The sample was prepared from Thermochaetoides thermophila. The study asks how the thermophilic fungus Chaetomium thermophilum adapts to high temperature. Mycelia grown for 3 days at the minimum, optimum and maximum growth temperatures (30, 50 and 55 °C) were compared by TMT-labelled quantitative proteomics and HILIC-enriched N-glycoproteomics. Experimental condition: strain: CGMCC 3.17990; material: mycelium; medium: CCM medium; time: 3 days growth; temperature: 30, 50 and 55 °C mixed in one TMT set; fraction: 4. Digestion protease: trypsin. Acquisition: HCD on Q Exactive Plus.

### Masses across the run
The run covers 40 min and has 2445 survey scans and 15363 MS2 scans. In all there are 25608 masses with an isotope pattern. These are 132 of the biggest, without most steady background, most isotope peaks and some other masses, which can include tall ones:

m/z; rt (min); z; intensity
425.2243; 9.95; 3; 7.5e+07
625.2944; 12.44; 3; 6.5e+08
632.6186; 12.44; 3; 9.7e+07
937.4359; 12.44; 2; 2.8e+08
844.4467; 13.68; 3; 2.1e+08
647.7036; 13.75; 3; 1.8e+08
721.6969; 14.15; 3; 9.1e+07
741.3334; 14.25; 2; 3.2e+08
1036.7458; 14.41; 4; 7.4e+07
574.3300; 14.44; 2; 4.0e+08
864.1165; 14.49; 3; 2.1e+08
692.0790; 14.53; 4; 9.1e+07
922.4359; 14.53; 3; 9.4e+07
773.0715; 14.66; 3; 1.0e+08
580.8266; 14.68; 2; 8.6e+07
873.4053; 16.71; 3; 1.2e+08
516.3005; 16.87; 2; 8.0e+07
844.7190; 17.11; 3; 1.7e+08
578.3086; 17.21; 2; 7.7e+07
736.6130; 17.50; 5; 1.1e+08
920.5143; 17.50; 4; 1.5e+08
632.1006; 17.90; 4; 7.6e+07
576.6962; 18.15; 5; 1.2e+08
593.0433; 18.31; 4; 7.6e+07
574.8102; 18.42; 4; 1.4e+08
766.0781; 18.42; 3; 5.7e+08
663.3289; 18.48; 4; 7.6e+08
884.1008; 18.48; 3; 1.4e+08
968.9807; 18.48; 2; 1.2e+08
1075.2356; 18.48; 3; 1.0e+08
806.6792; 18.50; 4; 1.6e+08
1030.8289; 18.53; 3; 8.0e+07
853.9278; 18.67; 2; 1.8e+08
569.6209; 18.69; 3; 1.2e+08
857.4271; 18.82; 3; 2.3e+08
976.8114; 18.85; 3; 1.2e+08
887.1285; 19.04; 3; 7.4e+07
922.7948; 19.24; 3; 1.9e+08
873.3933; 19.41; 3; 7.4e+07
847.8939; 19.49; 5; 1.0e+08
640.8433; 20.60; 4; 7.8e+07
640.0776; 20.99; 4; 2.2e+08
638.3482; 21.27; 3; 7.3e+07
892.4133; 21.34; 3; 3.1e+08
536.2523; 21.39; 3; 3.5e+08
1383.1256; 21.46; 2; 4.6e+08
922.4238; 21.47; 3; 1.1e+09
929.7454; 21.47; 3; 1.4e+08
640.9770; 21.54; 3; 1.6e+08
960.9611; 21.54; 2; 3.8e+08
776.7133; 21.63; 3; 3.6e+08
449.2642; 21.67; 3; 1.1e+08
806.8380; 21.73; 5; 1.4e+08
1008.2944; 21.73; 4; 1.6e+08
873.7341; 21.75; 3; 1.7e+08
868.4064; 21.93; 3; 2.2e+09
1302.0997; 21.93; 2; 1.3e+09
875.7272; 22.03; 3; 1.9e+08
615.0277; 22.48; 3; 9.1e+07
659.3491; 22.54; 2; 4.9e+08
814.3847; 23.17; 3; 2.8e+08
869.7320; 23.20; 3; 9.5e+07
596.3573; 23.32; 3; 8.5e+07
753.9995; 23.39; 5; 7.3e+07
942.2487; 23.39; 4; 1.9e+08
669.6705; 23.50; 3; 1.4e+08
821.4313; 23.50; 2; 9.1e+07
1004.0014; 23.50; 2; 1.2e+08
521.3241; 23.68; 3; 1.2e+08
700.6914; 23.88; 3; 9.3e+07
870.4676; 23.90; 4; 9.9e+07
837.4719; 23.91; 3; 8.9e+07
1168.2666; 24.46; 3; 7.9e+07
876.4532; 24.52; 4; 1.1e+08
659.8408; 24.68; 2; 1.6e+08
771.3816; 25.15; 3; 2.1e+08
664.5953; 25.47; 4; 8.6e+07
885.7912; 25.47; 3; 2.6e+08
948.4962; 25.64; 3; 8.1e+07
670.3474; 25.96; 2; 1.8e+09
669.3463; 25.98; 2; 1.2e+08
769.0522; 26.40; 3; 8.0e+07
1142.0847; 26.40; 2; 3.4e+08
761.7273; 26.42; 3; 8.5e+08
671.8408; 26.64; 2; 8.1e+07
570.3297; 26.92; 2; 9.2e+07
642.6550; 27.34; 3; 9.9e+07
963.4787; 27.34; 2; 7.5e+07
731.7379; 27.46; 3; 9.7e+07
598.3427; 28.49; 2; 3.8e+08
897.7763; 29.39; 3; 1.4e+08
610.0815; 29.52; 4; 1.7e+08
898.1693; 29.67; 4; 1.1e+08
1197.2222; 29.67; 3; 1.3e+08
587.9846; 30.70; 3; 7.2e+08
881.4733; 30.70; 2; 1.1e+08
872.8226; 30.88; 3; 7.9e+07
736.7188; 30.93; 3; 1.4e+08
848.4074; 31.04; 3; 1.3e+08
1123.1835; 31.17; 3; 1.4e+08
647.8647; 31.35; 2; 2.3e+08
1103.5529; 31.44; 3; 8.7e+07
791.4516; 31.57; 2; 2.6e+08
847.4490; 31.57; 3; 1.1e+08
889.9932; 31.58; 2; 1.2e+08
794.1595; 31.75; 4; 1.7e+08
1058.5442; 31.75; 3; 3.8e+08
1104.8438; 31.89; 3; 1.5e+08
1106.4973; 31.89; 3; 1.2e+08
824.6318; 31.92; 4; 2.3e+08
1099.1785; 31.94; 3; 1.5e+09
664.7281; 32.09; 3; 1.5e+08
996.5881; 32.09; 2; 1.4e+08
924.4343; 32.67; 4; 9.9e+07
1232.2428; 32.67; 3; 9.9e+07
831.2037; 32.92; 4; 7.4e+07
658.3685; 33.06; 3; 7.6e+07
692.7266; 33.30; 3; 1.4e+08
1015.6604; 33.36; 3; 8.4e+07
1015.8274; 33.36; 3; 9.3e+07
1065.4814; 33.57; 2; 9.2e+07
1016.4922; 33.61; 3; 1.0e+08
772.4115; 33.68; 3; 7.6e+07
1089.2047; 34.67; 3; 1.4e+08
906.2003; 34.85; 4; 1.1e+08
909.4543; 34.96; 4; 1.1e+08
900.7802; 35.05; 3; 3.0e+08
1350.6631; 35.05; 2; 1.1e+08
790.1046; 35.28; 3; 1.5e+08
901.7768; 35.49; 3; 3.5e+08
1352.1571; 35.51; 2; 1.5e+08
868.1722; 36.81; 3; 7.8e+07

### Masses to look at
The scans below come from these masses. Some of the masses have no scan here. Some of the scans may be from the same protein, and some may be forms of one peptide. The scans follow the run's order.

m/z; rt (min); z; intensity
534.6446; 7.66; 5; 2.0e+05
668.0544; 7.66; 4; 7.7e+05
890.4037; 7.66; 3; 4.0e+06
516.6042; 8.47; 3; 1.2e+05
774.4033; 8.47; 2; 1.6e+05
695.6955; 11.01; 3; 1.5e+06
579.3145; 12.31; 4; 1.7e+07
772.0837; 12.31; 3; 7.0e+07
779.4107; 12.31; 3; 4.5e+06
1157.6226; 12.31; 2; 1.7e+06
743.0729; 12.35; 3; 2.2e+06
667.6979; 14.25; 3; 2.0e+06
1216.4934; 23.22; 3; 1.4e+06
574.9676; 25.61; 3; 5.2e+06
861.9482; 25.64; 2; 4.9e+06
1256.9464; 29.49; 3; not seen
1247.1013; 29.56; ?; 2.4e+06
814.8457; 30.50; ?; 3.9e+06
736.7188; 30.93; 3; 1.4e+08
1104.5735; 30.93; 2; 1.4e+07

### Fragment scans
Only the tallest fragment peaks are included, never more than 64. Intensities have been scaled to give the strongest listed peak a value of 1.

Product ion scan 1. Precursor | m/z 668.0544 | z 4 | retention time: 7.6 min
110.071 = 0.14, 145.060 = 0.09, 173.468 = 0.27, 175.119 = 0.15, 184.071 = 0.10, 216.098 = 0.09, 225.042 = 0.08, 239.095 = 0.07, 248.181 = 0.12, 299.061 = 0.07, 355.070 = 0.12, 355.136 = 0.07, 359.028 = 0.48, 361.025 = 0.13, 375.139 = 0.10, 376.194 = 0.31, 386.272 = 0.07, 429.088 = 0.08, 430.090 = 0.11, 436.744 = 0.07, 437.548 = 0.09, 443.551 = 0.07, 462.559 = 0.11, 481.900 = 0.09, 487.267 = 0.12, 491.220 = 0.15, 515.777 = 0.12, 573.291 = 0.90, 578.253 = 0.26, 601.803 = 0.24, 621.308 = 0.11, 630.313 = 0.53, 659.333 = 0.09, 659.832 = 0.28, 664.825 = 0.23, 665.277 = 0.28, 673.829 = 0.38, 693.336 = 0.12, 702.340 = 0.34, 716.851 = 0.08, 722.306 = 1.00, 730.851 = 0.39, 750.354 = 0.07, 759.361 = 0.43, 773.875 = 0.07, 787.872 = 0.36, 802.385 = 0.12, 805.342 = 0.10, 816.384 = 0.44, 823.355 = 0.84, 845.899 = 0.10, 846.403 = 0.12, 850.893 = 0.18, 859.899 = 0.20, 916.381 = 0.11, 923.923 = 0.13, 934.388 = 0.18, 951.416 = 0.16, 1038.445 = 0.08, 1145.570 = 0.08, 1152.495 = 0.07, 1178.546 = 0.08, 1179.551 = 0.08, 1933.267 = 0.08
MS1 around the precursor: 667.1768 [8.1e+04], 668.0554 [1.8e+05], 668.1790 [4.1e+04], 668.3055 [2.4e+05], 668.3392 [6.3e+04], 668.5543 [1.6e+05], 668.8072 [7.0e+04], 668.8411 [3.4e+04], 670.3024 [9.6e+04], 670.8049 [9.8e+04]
Labelled peaks: 722.31 [y_7]; 573.29 [b_10++]; 823.36 [y_8]; 630.31 [b_12++]; 816.38 [b_18++]; 759.36 [b_16++]; 730.85 [b_15++]; 673.83 [b_13++]; 787.87 [b_17++]; 702.34 [b_14++]; 376.19 [y_3]; 578.25 [y_5]; 601.80 [b_11++]; 664.83 [b_13-H2O++]; 859.90 [b_19++]; 850.89 [b_19-H2O++]; 934.39 [y_9-NH3]; 951.42 [y_9]; 175.12 [y_1]; 491.22 [y_4]; 923.92 [b_20++]; 515.78 [b_9++]; 693.34 [b_14-H2O++]; 487.27 [b_8++]; 621.31 [b_12-H2O++]; 805.34 [y_8-H2O]; 216.10 [int(SQ)]; 145.06 [int(GS)]; 1145.57 [b_10]; 1038.45 [y_10]; 436.74 [b_7++]; 750.35 [b_16-H2O++]; 386.27 [b_1]; 1152.50 [y_12]
Top candidate: (tmt)-RPSSSAGTGN(deam)GGSGGGGGSQTGSSDSNR, 0.99
Source protein: Peptidase A1 domain-containing protein (CTHT_0021410, G0S3I8, Chaetomium thermophilum)

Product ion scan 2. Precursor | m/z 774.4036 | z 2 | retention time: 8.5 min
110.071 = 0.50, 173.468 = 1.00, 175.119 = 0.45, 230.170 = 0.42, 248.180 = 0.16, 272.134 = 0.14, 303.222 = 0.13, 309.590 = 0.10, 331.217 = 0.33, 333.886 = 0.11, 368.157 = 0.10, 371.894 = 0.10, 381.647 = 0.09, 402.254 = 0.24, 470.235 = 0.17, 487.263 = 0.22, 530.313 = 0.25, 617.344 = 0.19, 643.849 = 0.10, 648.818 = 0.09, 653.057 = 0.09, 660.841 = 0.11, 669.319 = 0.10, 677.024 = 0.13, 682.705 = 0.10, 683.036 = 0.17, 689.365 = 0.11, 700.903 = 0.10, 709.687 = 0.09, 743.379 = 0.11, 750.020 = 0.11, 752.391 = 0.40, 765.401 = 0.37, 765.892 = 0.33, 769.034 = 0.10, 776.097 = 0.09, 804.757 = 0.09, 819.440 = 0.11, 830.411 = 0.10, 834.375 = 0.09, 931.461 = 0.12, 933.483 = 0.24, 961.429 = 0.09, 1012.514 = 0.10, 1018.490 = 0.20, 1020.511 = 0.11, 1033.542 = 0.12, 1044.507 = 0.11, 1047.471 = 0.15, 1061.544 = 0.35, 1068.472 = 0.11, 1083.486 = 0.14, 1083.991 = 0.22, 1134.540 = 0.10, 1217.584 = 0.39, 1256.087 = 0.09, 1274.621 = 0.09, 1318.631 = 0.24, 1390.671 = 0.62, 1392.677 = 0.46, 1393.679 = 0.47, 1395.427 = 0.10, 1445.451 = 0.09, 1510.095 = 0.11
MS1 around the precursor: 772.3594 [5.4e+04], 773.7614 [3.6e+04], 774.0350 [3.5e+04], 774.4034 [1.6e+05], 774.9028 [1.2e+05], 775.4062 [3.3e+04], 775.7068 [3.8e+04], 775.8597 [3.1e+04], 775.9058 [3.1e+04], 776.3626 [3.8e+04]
Labelled peaks: 175.12 [y_1]; 230.17 [tag ion]; 1217.58 [y_11]; 765.40 [prec-H2O++]; 1061.54 [b_8]; 331.22 [b_1]; 765.89 [prec-NH3++]; 530.31 [b_3]; 402.25 [b_2]; 933.48 [b_7]; 487.26 [y_4]; 1018.49 [y_9]; 617.34 [b_4]; 470.24 [y_4-NH3]; 272.13 [y_2-NH3]; 303.22 [a_1]; 931.46 [y_8]; 1033.54 [a_8]; 1044.51 [b_8-NH3]; 819.44 [b_6]; 830.41 [y_7]
Top candidate: (tmt)-TAQSTTNQPTNR, 0.99
Source protein: Putative integral membrane protein (CTHT_0004140, G0RZT7, Chaetomium thermophilum)

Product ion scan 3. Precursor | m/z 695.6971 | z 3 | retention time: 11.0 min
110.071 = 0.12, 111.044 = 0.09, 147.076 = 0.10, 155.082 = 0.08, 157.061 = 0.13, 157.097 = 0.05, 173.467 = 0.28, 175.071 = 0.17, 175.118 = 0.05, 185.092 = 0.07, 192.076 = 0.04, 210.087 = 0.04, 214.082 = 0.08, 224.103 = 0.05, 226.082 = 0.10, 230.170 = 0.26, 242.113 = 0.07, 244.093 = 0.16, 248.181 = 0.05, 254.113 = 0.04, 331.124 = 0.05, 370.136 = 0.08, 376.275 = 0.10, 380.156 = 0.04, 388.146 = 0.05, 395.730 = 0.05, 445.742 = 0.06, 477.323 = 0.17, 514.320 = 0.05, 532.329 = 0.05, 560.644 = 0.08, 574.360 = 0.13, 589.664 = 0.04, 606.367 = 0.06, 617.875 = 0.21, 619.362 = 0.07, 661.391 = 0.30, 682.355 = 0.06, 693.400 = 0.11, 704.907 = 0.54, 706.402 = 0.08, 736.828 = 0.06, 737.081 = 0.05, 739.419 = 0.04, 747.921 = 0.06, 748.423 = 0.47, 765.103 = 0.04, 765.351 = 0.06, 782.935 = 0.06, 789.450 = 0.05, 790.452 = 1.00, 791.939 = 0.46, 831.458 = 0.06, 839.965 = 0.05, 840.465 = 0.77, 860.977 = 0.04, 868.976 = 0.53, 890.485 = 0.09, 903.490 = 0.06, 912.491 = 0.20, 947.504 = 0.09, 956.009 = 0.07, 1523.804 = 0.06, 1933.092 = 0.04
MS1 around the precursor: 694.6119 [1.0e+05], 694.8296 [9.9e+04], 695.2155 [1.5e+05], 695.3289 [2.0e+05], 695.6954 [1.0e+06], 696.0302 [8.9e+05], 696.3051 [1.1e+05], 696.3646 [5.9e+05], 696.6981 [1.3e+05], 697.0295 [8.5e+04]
Labelled peaks: 790.45 [y_5]; 840.47 [y_12++]; 704.91 [y_9++]; 868.98 [y_13++]; 748.42 [y_10++]; 791.94 [y_11++]; 661.39 [y_8++]; 230.17 [tag ion]; 617.88 [y_7++]; 912.49 [y_14++]; 175.07 [b_2]; 477.32 [y_2]; 244.09 [b_3-H2O]; 574.36 [y_6++]; 157.06 [b_2-H2O]; 693.40 [y_4]; 147.08 [a_2]; 376.28 [y_1]; 155.08 [int(GP)]; 185.09 [int(PS)]; 619.36 [int(SSSK(tmt))]; 956.01 [y_15++]; 242.11 [int(SGP)]; 831.46 [y_12-H2O++]; 606.37 [y_3]; 782.94 [y_11-H2O++]; 903.49 [y_14-H2O++]; 157.10 [int(PS-CO)]; 331.12 [b_4-H2O]; 395.73 [y_5++]; 388.15 [b_5-H2O]; 514.32 [int(SSK(tmt)-H2O)]; 532.33 [int(SSK(tmt))]; 224.10 [int(SGP-H2O)]; 739.42 [y_10-H2O++]
Top candidate: SSSSGPSSSSSK(tmt)PSETK(tmt), 0.99
Source protein: Hsp90 chaperone protein kinase-targeting subunit (CTHT_0026190, G0S6B8, Chaetomium thermophilum)

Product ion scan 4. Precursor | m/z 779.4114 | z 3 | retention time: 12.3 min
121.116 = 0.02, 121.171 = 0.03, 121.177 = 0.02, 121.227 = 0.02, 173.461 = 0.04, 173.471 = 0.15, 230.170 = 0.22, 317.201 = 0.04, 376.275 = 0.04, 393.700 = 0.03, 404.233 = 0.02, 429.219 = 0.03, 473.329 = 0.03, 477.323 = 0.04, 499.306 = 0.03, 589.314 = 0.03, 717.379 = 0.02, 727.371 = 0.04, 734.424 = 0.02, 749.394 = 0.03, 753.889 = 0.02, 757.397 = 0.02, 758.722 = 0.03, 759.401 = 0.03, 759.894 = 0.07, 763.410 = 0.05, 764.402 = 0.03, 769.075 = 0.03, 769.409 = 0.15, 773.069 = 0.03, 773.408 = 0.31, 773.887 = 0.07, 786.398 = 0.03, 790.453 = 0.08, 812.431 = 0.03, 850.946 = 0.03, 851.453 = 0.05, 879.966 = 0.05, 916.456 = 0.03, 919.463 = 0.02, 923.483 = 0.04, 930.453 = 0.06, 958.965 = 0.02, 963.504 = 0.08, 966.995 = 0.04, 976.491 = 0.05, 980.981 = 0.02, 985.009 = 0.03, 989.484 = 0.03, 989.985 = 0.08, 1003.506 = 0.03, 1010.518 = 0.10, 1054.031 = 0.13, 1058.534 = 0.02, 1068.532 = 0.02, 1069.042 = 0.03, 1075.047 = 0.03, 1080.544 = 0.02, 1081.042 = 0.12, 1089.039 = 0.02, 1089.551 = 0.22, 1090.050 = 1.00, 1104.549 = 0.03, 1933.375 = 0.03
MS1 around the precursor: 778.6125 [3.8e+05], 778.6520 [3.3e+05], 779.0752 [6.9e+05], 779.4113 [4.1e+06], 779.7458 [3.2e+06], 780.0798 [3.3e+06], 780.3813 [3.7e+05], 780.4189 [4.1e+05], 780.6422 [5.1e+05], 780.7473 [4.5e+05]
Labelled peaks: 773.41 [prec-H2O+++]; 230.17 [tag ion]; 1010.52 [y_16++]; 930.45 [b_15++]; 879.97 [y_13++]; 851.45 [y_12++]; 967.00 [y_15++]; 317.20 [b_1]; 477.32 [y_2]; 923.48 [y_14++]; 376.28 [y_1]; 812.43 [y_5]; 753.89 [b_12-H2O++]; 404.23 [b_2]; 980.98 [b_16++]
Top candidate: (tmt)-SSSSGPSSSSSK(tmt)PSETK(tmt), carrying a sodium ion in place of a proton (+21.982 Da) at an undetermined site, 0.90
Source protein: Hsp90 chaperone protein kinase-targeting subunit (CTHT_0026190, G0S6B8, Chaetomium thermophilum)

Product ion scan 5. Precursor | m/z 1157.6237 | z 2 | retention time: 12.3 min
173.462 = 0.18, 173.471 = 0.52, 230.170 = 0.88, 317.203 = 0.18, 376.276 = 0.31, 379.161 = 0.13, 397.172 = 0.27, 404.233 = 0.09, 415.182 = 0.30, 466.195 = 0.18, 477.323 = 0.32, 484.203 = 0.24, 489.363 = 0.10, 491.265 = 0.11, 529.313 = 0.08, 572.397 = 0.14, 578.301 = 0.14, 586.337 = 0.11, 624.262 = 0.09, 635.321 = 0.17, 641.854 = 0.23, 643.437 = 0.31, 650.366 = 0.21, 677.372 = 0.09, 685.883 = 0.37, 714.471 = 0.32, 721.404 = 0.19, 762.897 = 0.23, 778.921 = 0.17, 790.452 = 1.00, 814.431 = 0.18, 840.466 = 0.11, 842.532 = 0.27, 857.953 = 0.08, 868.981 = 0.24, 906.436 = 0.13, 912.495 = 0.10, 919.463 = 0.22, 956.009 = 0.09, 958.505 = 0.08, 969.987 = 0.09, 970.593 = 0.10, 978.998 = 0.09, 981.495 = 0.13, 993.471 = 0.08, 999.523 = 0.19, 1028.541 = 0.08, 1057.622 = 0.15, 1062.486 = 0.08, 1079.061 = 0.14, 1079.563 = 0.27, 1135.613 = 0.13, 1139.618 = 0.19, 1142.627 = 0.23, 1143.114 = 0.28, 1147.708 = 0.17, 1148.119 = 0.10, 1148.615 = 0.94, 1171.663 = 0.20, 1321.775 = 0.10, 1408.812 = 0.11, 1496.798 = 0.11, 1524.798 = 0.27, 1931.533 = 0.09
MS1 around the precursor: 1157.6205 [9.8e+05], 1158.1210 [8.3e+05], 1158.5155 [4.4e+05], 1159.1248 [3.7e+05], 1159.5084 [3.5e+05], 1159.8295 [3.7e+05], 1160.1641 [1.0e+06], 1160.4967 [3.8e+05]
Against scan 3, this peptide measures about 229.16 Da heavier. Recurring here: scan 3's y_1, y_2, y_5, y_12++, y_13++, y_14++ and y_15++. Moved by the same mass: that scan's b_2 to 404.23.
Labelled peaks: 790.45 [y_5]; 1148.62 [prec-H2O++]; 230.17 [tag ion]; 477.32 [y_2]; 376.28 [y_1]; 415.18 [int(PSET)]; 1524.80 [b_12]; 868.98 [y_13++]; 762.90 [b_12++]; 919.46 [b_15++]; 999.52 [y_16++]; 317.20 [b_1]; 635.32 [b_5]; 1147.71 [y_6]; 578.30 [b_4]; 906.44 [b_8]; 1408.81 [y_9]; 1496.80 [a_12]; 491.27 [b_3]; 840.47 [y_12++]; 1321.78 [y_8]; 912.50 [y_14++]; 404.23 [b_2]; 969.99 [b_16++]; 956.01 [y_15++]; 993.47 [b_9]; 1062.49 [b_10-H2O]
Top candidate: (tmt)-SSSSGPSSSSSK(tmt)PSETK(tmt), 0.99
Source protein: Hsp90 chaperone protein kinase-targeting subunit (CTHT_0026190, G0S6B8, Chaetomium thermophilum)

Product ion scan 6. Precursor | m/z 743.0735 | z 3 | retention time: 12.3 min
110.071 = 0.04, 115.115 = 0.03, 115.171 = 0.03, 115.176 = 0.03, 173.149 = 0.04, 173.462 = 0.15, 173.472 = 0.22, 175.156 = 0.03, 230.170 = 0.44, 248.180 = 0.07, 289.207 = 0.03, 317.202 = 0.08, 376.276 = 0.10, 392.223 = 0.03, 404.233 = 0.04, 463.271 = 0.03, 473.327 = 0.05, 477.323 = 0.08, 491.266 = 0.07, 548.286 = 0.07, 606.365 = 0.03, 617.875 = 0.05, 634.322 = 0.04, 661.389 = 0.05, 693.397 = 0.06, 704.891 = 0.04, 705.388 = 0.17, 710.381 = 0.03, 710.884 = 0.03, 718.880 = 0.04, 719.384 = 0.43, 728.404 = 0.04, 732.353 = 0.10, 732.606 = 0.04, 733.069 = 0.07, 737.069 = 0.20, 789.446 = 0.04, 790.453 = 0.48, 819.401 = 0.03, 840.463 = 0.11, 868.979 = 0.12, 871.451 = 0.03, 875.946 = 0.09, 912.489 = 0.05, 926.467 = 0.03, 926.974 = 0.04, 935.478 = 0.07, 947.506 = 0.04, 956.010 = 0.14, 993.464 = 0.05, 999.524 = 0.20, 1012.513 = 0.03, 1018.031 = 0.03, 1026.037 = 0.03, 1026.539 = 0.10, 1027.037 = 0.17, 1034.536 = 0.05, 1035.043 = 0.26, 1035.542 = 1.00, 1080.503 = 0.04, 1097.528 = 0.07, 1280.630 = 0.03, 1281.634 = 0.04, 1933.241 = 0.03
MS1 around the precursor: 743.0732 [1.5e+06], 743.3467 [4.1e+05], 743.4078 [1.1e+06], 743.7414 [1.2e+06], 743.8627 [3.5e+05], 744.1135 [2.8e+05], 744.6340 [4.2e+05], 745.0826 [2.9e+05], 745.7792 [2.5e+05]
Compared with scan 5, the neutral mass is about 87.03 Da lighter. Recurring here: scan 5's b_3, y_1, y_2, y_5, y_12++, y_13++, y_14++ and y_15++. Moved by the same mass, divided by the ion's charge: scan 5's b_5 to 548.29 (b_4 here), b_8 to 819.40 (b_7 here), b_12++ to 719.38 (b_11++ here), b_15++ to 875.95 (b_14++ here), b_16++ to 926.47 (b_15++ here).
Labelled peaks: 790.45 [y_5]; 230.17 [tag ion]; 719.38 [b_11++]; 737.07 [prec-H2O+++]; 956.01 [y_15++]; 868.98 [y_13++]; 840.46 [y_12++]; 376.28 [y_1]; 875.95 [b_14++]; 477.32 [y_2]; 317.20 [b_1]; 548.29 [b_4]; 491.27 [b_3]; 693.40 [y_4]; 912.49 [y_14++]; 617.88 [y_7++]; 993.46 [b_9]; 661.39 [y_8++]; 926.97 [b_15++ 13C]; 1080.50 [b_10]; 404.23 [b_2]; 710.88 [b_11-H2O++ 13C]; 926.47 [b_15++]; 819.40 [b_7]; 710.38 [b_11-H2O++]; 463.27 [a_3]; 606.37 [y_3]; 289.21 [a_1]
Top candidate: (tmt)-SSSGPSSSSSK(tmt)PSETK(tmt), 0.99
Source protein: Hsp90 chaperone protein kinase-targeting subunit (CTHT_0026190, G0S6B8, Chaetomium thermophilum)

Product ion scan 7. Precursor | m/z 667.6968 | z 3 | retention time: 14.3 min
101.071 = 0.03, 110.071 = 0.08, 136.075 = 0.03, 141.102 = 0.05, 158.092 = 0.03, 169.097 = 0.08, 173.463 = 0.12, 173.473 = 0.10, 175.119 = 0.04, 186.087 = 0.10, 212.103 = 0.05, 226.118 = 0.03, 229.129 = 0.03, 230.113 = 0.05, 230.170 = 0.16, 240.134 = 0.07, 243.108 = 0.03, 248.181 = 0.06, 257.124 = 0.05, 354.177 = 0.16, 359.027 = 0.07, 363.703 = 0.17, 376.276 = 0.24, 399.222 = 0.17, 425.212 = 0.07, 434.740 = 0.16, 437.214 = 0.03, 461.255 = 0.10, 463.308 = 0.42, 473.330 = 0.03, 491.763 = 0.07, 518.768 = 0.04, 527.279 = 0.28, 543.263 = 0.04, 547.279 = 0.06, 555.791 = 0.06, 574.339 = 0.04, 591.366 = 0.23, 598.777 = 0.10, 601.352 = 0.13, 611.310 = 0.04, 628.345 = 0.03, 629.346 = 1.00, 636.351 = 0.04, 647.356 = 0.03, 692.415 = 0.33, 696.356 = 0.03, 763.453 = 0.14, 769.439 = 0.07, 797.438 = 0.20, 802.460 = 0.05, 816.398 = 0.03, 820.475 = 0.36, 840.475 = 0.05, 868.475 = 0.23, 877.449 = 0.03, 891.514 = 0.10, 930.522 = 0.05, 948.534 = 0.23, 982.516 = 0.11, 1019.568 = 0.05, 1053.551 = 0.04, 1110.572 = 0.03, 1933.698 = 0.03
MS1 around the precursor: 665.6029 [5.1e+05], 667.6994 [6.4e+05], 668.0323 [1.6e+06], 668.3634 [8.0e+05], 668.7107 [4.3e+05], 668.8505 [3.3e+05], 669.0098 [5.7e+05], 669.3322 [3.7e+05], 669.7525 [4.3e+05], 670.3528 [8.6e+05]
Labelled peaks: 629.35 [b_5]; 463.31 [y_2]; 820.48 [y_6]; 692.42 [y_4]; 376.28 [y_1]; 948.53 [y_8]; 591.37 [y_3]; 868.48 [b_8]; 797.44 [b_7]; 230.17 [tag ion]; 354.18 [int(PAAN)]; 763.45 [y_5]; 601.35 [a_5]; 982.52 [b_9]; 461.26 [b_3]; 186.09 [int(AN)]; 891.51 [y_7]; 169.10 [int(PA)]; 240.13 [int(APA)]; 769.44 [a_7]; 425.21 [int(PAANA)]; 930.52 [y_8-H2O]; 802.46 [y_6-H2O]; 230.11 [int(TQ)]; 141.10 [int(PA-CO)]; 1019.57 [y_9]; 212.10 [int(TQ-H2O)]; 257.12 [int(AAN)]; 840.48 [a_8]; 1053.55 [b_10]; 574.34 [y_3-NH3]; 101.07 [imm. Q]; 1110.57 [b_11]; 158.09 [int(AN-CO)]; 243.11 [int(NAG)]
Top candidate: (tmt)-SGSPAPAANAGAGATQSK(tmt), 0.99
Source protein: Uncharacterized protein (CTHT_0067340, G0SGS0, Chaetomium thermophilum)

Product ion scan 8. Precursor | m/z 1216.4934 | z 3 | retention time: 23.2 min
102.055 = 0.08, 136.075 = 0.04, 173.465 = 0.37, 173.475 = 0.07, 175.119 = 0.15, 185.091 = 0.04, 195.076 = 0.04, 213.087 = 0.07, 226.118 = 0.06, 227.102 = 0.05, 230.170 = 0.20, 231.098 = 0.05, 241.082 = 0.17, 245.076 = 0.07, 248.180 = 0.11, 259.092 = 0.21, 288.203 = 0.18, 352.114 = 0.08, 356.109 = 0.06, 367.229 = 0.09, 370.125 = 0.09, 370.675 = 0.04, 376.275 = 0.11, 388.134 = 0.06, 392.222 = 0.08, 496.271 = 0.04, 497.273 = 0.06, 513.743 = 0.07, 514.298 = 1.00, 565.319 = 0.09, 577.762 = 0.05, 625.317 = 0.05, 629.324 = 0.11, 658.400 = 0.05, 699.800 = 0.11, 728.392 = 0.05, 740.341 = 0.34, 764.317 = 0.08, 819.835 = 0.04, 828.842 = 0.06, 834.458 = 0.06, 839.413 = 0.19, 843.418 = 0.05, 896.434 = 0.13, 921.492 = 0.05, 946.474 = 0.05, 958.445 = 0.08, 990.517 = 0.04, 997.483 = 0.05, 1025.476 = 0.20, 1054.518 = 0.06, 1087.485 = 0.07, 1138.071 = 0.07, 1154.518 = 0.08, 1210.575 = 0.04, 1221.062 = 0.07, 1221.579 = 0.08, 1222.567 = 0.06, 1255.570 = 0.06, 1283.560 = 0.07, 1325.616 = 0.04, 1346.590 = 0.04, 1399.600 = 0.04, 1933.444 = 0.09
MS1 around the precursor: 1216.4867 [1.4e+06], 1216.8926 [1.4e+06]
Labelled peaks: 514.30 [y_4]; 740.34 [b_4]; 259.09 [int(EE)]; 230.17 [tag ion]; 1025.48 [b_7]; 839.41 [b_5]; 288.20 [y_2]; 241.08 [int(EE-H2O)]; 175.12 [y_1]; 896.43 [b_6]; 699.80 [b_10++]; 629.32 [y_5]; 370.13 [int(EEE-H2O)]; 367.23 [b_1]; 958.45 [y_8]; 102.06 [imm. E]; 1154.52 [b_8]; 764.32 [b_11++]; 1087.49 [y_9]; 213.09 [int(DP)]; 245.08 [int(ED)]; 1283.56 [b_9]; 828.84 [b_12++]; 497.27 [y_4-NH3]; 1255.57 [a_9]; 388.13 [int(EEE)]; 577.76 [b_8++]; 728.39 [y_6]; 231.10 [int(EE-CO)]; 843.42 [y_7]; 625.32 [b_3]; 997.48 [a_7]; 227.10 [int(PE)]; 370.68 [b_4++]; 496.27 [b_2]; 819.84 [b_12-H2O++]; 185.09 [int(DP-CO)]
Top candidate: (tmt)-HEEDVGEEEDEEEEEEEEEEDDVDPEIR selected as M+1, 0.99
Source protein: Putative myosin I binding protein (CTHT_0037770, G0S869, Chaetomium thermophilum)

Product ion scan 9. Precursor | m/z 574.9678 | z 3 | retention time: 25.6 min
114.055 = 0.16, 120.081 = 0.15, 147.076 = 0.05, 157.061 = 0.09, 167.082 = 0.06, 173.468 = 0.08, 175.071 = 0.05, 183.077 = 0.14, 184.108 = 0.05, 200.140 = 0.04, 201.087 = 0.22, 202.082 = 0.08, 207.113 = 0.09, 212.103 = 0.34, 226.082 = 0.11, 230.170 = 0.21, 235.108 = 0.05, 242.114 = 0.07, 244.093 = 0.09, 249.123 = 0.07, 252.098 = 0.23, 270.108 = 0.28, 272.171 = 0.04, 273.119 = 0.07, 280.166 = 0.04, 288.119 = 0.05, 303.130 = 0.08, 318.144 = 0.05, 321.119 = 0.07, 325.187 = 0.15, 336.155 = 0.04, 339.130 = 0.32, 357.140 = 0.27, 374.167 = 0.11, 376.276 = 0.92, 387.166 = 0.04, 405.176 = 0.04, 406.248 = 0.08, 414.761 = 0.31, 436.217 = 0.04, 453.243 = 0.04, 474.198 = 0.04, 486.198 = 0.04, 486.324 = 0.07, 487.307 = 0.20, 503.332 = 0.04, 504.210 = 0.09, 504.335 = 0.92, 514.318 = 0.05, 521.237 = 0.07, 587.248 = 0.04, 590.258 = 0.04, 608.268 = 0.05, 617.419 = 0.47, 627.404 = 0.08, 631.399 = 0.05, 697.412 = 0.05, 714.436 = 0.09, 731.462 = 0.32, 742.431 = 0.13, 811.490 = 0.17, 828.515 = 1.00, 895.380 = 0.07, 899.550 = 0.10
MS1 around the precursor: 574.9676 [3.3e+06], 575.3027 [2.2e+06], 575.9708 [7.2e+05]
Labelled peaks: 828.52 [y_5]; 504.34 [y_2]; 376.28 [y_1]; 617.42 [y_3]; 212.10 [int(PN)]; 731.46 [y_4]; 414.76 [y_5++]; 270.11 [b_3-H2O]; 357.14 [b_4-H2O]; 201.09 [b_2]; 230.17 [tag ion]; 487.31 [y_2-NH3]; 811.49 [y_5-NH3]; 114.06 [b_1]; 325.19 [int(PNL)]; 120.08 [imm. F]; 183.08 [b_2-H2O]; 374.17 [int(TSNA)]; 899.55 [y_6]; 714.44 [y_4-NH3]; 504.21 [b_5-H2O]; 207.11 [int(SF-CO)]; 157.06 [int(SS-H2O)]; 202.08 [int(SN)]; 406.25 [y_5-NH3++]; 303.13 [int(TSN)]; 249.12 [int(FT)]; 273.12 [int(SNA)]; 486.32 [y_2-H2O]; 895.38 [b_9]; 318.14 [int(SFT-H2O)]; 184.11 [int(PN-CO)]; 235.11 [int(SF)]; 175.07 [int(SS)]; 288.12 [b_3]; 147.08 [int(SS-CO)]; 336.16 [int(SFT)]; 453.24 [int(PNLQ)]
Top candidate: (ac)-ASSSFTSNAPNLQK(tmt), 0.99
Source protein: Glutamine synthetase (CTHT_0003770, G0RZQ2, Chaetomium thermophilum)

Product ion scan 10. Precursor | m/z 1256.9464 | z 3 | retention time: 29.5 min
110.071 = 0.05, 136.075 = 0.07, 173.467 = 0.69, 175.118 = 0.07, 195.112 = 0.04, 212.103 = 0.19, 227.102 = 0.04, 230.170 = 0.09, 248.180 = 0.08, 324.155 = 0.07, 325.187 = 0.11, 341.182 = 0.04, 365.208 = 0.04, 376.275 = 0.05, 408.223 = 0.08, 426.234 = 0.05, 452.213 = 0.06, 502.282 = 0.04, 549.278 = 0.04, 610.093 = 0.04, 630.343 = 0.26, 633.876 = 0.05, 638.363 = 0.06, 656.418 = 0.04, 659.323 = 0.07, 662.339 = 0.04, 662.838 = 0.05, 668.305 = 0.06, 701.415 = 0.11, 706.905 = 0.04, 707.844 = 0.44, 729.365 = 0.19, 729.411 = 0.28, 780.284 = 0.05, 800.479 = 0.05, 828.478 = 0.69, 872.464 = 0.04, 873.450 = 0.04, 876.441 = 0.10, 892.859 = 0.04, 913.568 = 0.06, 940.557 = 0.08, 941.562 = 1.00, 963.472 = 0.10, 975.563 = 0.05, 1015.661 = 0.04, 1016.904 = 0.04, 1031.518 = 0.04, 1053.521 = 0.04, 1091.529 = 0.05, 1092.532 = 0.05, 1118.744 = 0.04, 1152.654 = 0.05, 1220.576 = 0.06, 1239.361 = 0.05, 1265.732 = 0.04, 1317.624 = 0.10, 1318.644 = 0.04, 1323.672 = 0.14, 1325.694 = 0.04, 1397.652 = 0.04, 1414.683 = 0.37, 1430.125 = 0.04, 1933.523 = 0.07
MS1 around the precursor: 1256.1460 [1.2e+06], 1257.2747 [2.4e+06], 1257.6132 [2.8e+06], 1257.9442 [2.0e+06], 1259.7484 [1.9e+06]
Labelled peaks: none
Top candidate: unassigned

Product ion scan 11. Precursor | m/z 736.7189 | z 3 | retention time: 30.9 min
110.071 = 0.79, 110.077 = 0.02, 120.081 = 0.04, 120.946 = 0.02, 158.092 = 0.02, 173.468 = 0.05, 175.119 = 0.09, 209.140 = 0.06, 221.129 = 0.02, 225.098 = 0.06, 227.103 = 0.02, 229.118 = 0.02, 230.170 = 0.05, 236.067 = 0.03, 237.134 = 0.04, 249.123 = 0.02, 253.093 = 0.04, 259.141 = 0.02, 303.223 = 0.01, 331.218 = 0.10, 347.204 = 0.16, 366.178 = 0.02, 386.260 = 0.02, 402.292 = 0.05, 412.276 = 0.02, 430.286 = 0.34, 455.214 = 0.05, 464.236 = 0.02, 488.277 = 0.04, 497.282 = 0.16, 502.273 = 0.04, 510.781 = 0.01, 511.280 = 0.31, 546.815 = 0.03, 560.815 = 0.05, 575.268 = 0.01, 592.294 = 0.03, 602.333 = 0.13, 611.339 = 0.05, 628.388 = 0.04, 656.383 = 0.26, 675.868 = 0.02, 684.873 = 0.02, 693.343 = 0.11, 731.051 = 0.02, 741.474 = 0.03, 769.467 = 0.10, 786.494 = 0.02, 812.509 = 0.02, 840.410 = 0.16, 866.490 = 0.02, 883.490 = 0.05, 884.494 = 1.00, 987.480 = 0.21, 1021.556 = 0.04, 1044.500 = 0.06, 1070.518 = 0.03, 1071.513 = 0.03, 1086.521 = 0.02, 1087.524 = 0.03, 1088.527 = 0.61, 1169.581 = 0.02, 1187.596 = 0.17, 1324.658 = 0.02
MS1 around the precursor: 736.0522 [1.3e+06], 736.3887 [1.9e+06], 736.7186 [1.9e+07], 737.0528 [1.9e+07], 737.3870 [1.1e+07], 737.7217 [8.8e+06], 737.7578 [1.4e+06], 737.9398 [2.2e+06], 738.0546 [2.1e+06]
Labelled peaks: 884.49 [b_6]; 110.07 [imm. H]; 1088.53 [y_9 13C2]; 430.29 [b_2]; 511.28 [b_7++]; 656.38 [b_4]; 347.20 [y_3]; 840.41 [y_14++]; 602.33 [b_9-H2O++]; 769.47 [b_5]; 331.22 [b_1]; 175.12 [y_1]; 225.10 [int(DH-CO)]; 209.14 [int(HV-CO)]; 455.21 [int(PELD)]; 230.17 [tag ion]; 402.29 [a_2]; 560.82 [b_8++]; 611.34 [b_9++]; 253.09 [int(DH)]; 237.13 [int(HV)]; 1021.56 [b_7]; 502.27 [b_7-H2O++]; 628.39 [a_4]; 120.08 [imm. F]; 741.47 [a_5]; 1087.52 [y_9 13C]; 227.10 [int(PE)]; 249.12 [int(TF)]; 675.87 [b_10-H2O++]; 158.09 [y_1-NH3]; 412.28 [b_2-H2O]; 366.18 [int(LDH)]; 684.87 [b_10++]; 866.49 [b_6-H2O]; 1086.52 [y_9]; 259.14 [y_2-NH3]; 221.13 [int(TF-CO)]; 229.12 [int(LD)]; 303.22 [a_1]
Top candidate: (tmt)-TVPELDHVTFFTQN(deam)ATR selected as M+2, 0.85; or (tmt)-TVPELDHVTFFTQ(deam)NATR selected as M+2, 0.05
Source protein: Peptidase A1 domain-containing protein (CTHT_0021410, G0S3I8, Chaetomium thermophilum)

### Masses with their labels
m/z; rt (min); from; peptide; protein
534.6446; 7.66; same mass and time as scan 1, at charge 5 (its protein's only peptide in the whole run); (tmt)-RPSSSAGTGN(deam)GGSGGGGGSQTGSSDSNR; Peptidase A1 domain-containing protein (G0S3I8) (rests on one peptide)
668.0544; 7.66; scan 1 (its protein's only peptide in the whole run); (tmt)-RPSSSAGTGN(deam)GGSGGGGGSQTGSSDSNR; Peptidase A1 domain-containing protein (G0S3I8) (rests on one peptide)
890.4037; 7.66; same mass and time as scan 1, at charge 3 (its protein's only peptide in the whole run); (tmt)-RPSSSAGTGN(deam)GGSGGGGGSQTGSSDSNR; Peptidase A1 domain-containing protein (G0S3I8) (rests on one peptide)
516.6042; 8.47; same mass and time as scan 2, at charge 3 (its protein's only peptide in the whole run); (tmt)-TAQSTTNQPTNR; Putative integral membrane protein (G0RZT7) (rests on one peptide)
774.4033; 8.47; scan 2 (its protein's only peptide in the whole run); (tmt)-TAQSTTNQPTNR; Putative integral membrane protein (G0RZT7) (rests on one peptide)
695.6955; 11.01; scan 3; SSSSGPSSSSSK(tmt)PSETK(tmt); Hsp90 chaperone protein kinase-targeting subunit (G0S6B8)
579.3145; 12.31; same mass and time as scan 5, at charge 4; (tmt)-SSSSGPSSSSSK(tmt)PSETK(tmt); Hsp90 chaperone protein kinase-targeting subunit (G0S6B8)
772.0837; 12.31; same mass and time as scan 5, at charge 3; (tmt)-SSSSGPSSSSSK(tmt)PSETK(tmt); Hsp90 chaperone protein kinase-targeting subunit (G0S6B8)
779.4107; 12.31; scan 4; (tmt)-SSSSGPSSSSSK(tmt)PSETK(tmt) with a sodium ion in place of a proton (+21.982 Da) (unlocalised); Hsp90 chaperone protein kinase-targeting subunit (G0S6B8)
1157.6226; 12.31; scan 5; (tmt)-SSSSGPSSSSSK(tmt)PSETK(tmt); Hsp90 chaperone protein kinase-targeting subunit (G0S6B8)
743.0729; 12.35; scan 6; (tmt)-SSSGPSSSSSK(tmt)PSETK(tmt); Hsp90 chaperone protein kinase-targeting subunit (G0S6B8)
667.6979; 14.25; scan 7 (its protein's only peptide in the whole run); (tmt)-SGSPAPAANAGAGATQSK(tmt); Uncharacterized protein (G0SGS0) (rests on one peptide)
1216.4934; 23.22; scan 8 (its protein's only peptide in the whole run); (tmt)-HEEDVGEEEDEEEEEEEEEEDDVDPEIR selected as M+1; Putative myosin I binding protein (G0S869) (rests on one peptide)
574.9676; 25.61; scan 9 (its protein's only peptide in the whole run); (ac)-ASSSFTSNAPNLQK(tmt); Glutamine synthetase (G0RZQ2) (rests on one peptide)
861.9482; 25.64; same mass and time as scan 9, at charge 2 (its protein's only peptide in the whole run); (ac)-ASSSFTSNAPNLQK(tmt); Glutamine synthetase (G0RZQ2) (rests on one peptide)
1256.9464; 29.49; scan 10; unknown; -
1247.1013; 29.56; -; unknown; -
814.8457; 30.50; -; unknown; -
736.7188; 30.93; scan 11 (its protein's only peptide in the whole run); (tmt)-TVPELDHVTFFTQN(deam)ATR selected as M+2; Peptidase A1 domain-containing protein (G0S3I8) (rests on one peptide)
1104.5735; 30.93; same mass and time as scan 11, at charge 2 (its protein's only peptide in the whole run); (tmt)-TVPELDHVTFFTQN(deam)ATR selected as M+2; Peptidase A1 domain-containing protein (G0S3I8) (rests on one peptide)

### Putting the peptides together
- Scans 1 and 11: 2 peptides of Peptidase A1 domain-containing protein (CTHT_0021410, G0S3I8, Chaetomium thermophilum). These scans cover residues 93-109 and 476-503 of its 529 residues.
- Scans 3, 4, 5 and 6: 2 peptides of Hsp90 chaperone protein kinase-targeting subunit (CTHT_0026190, G0S6B8, Chaetomium thermophilum). These scans cover residues 205-221 of its 503 residues.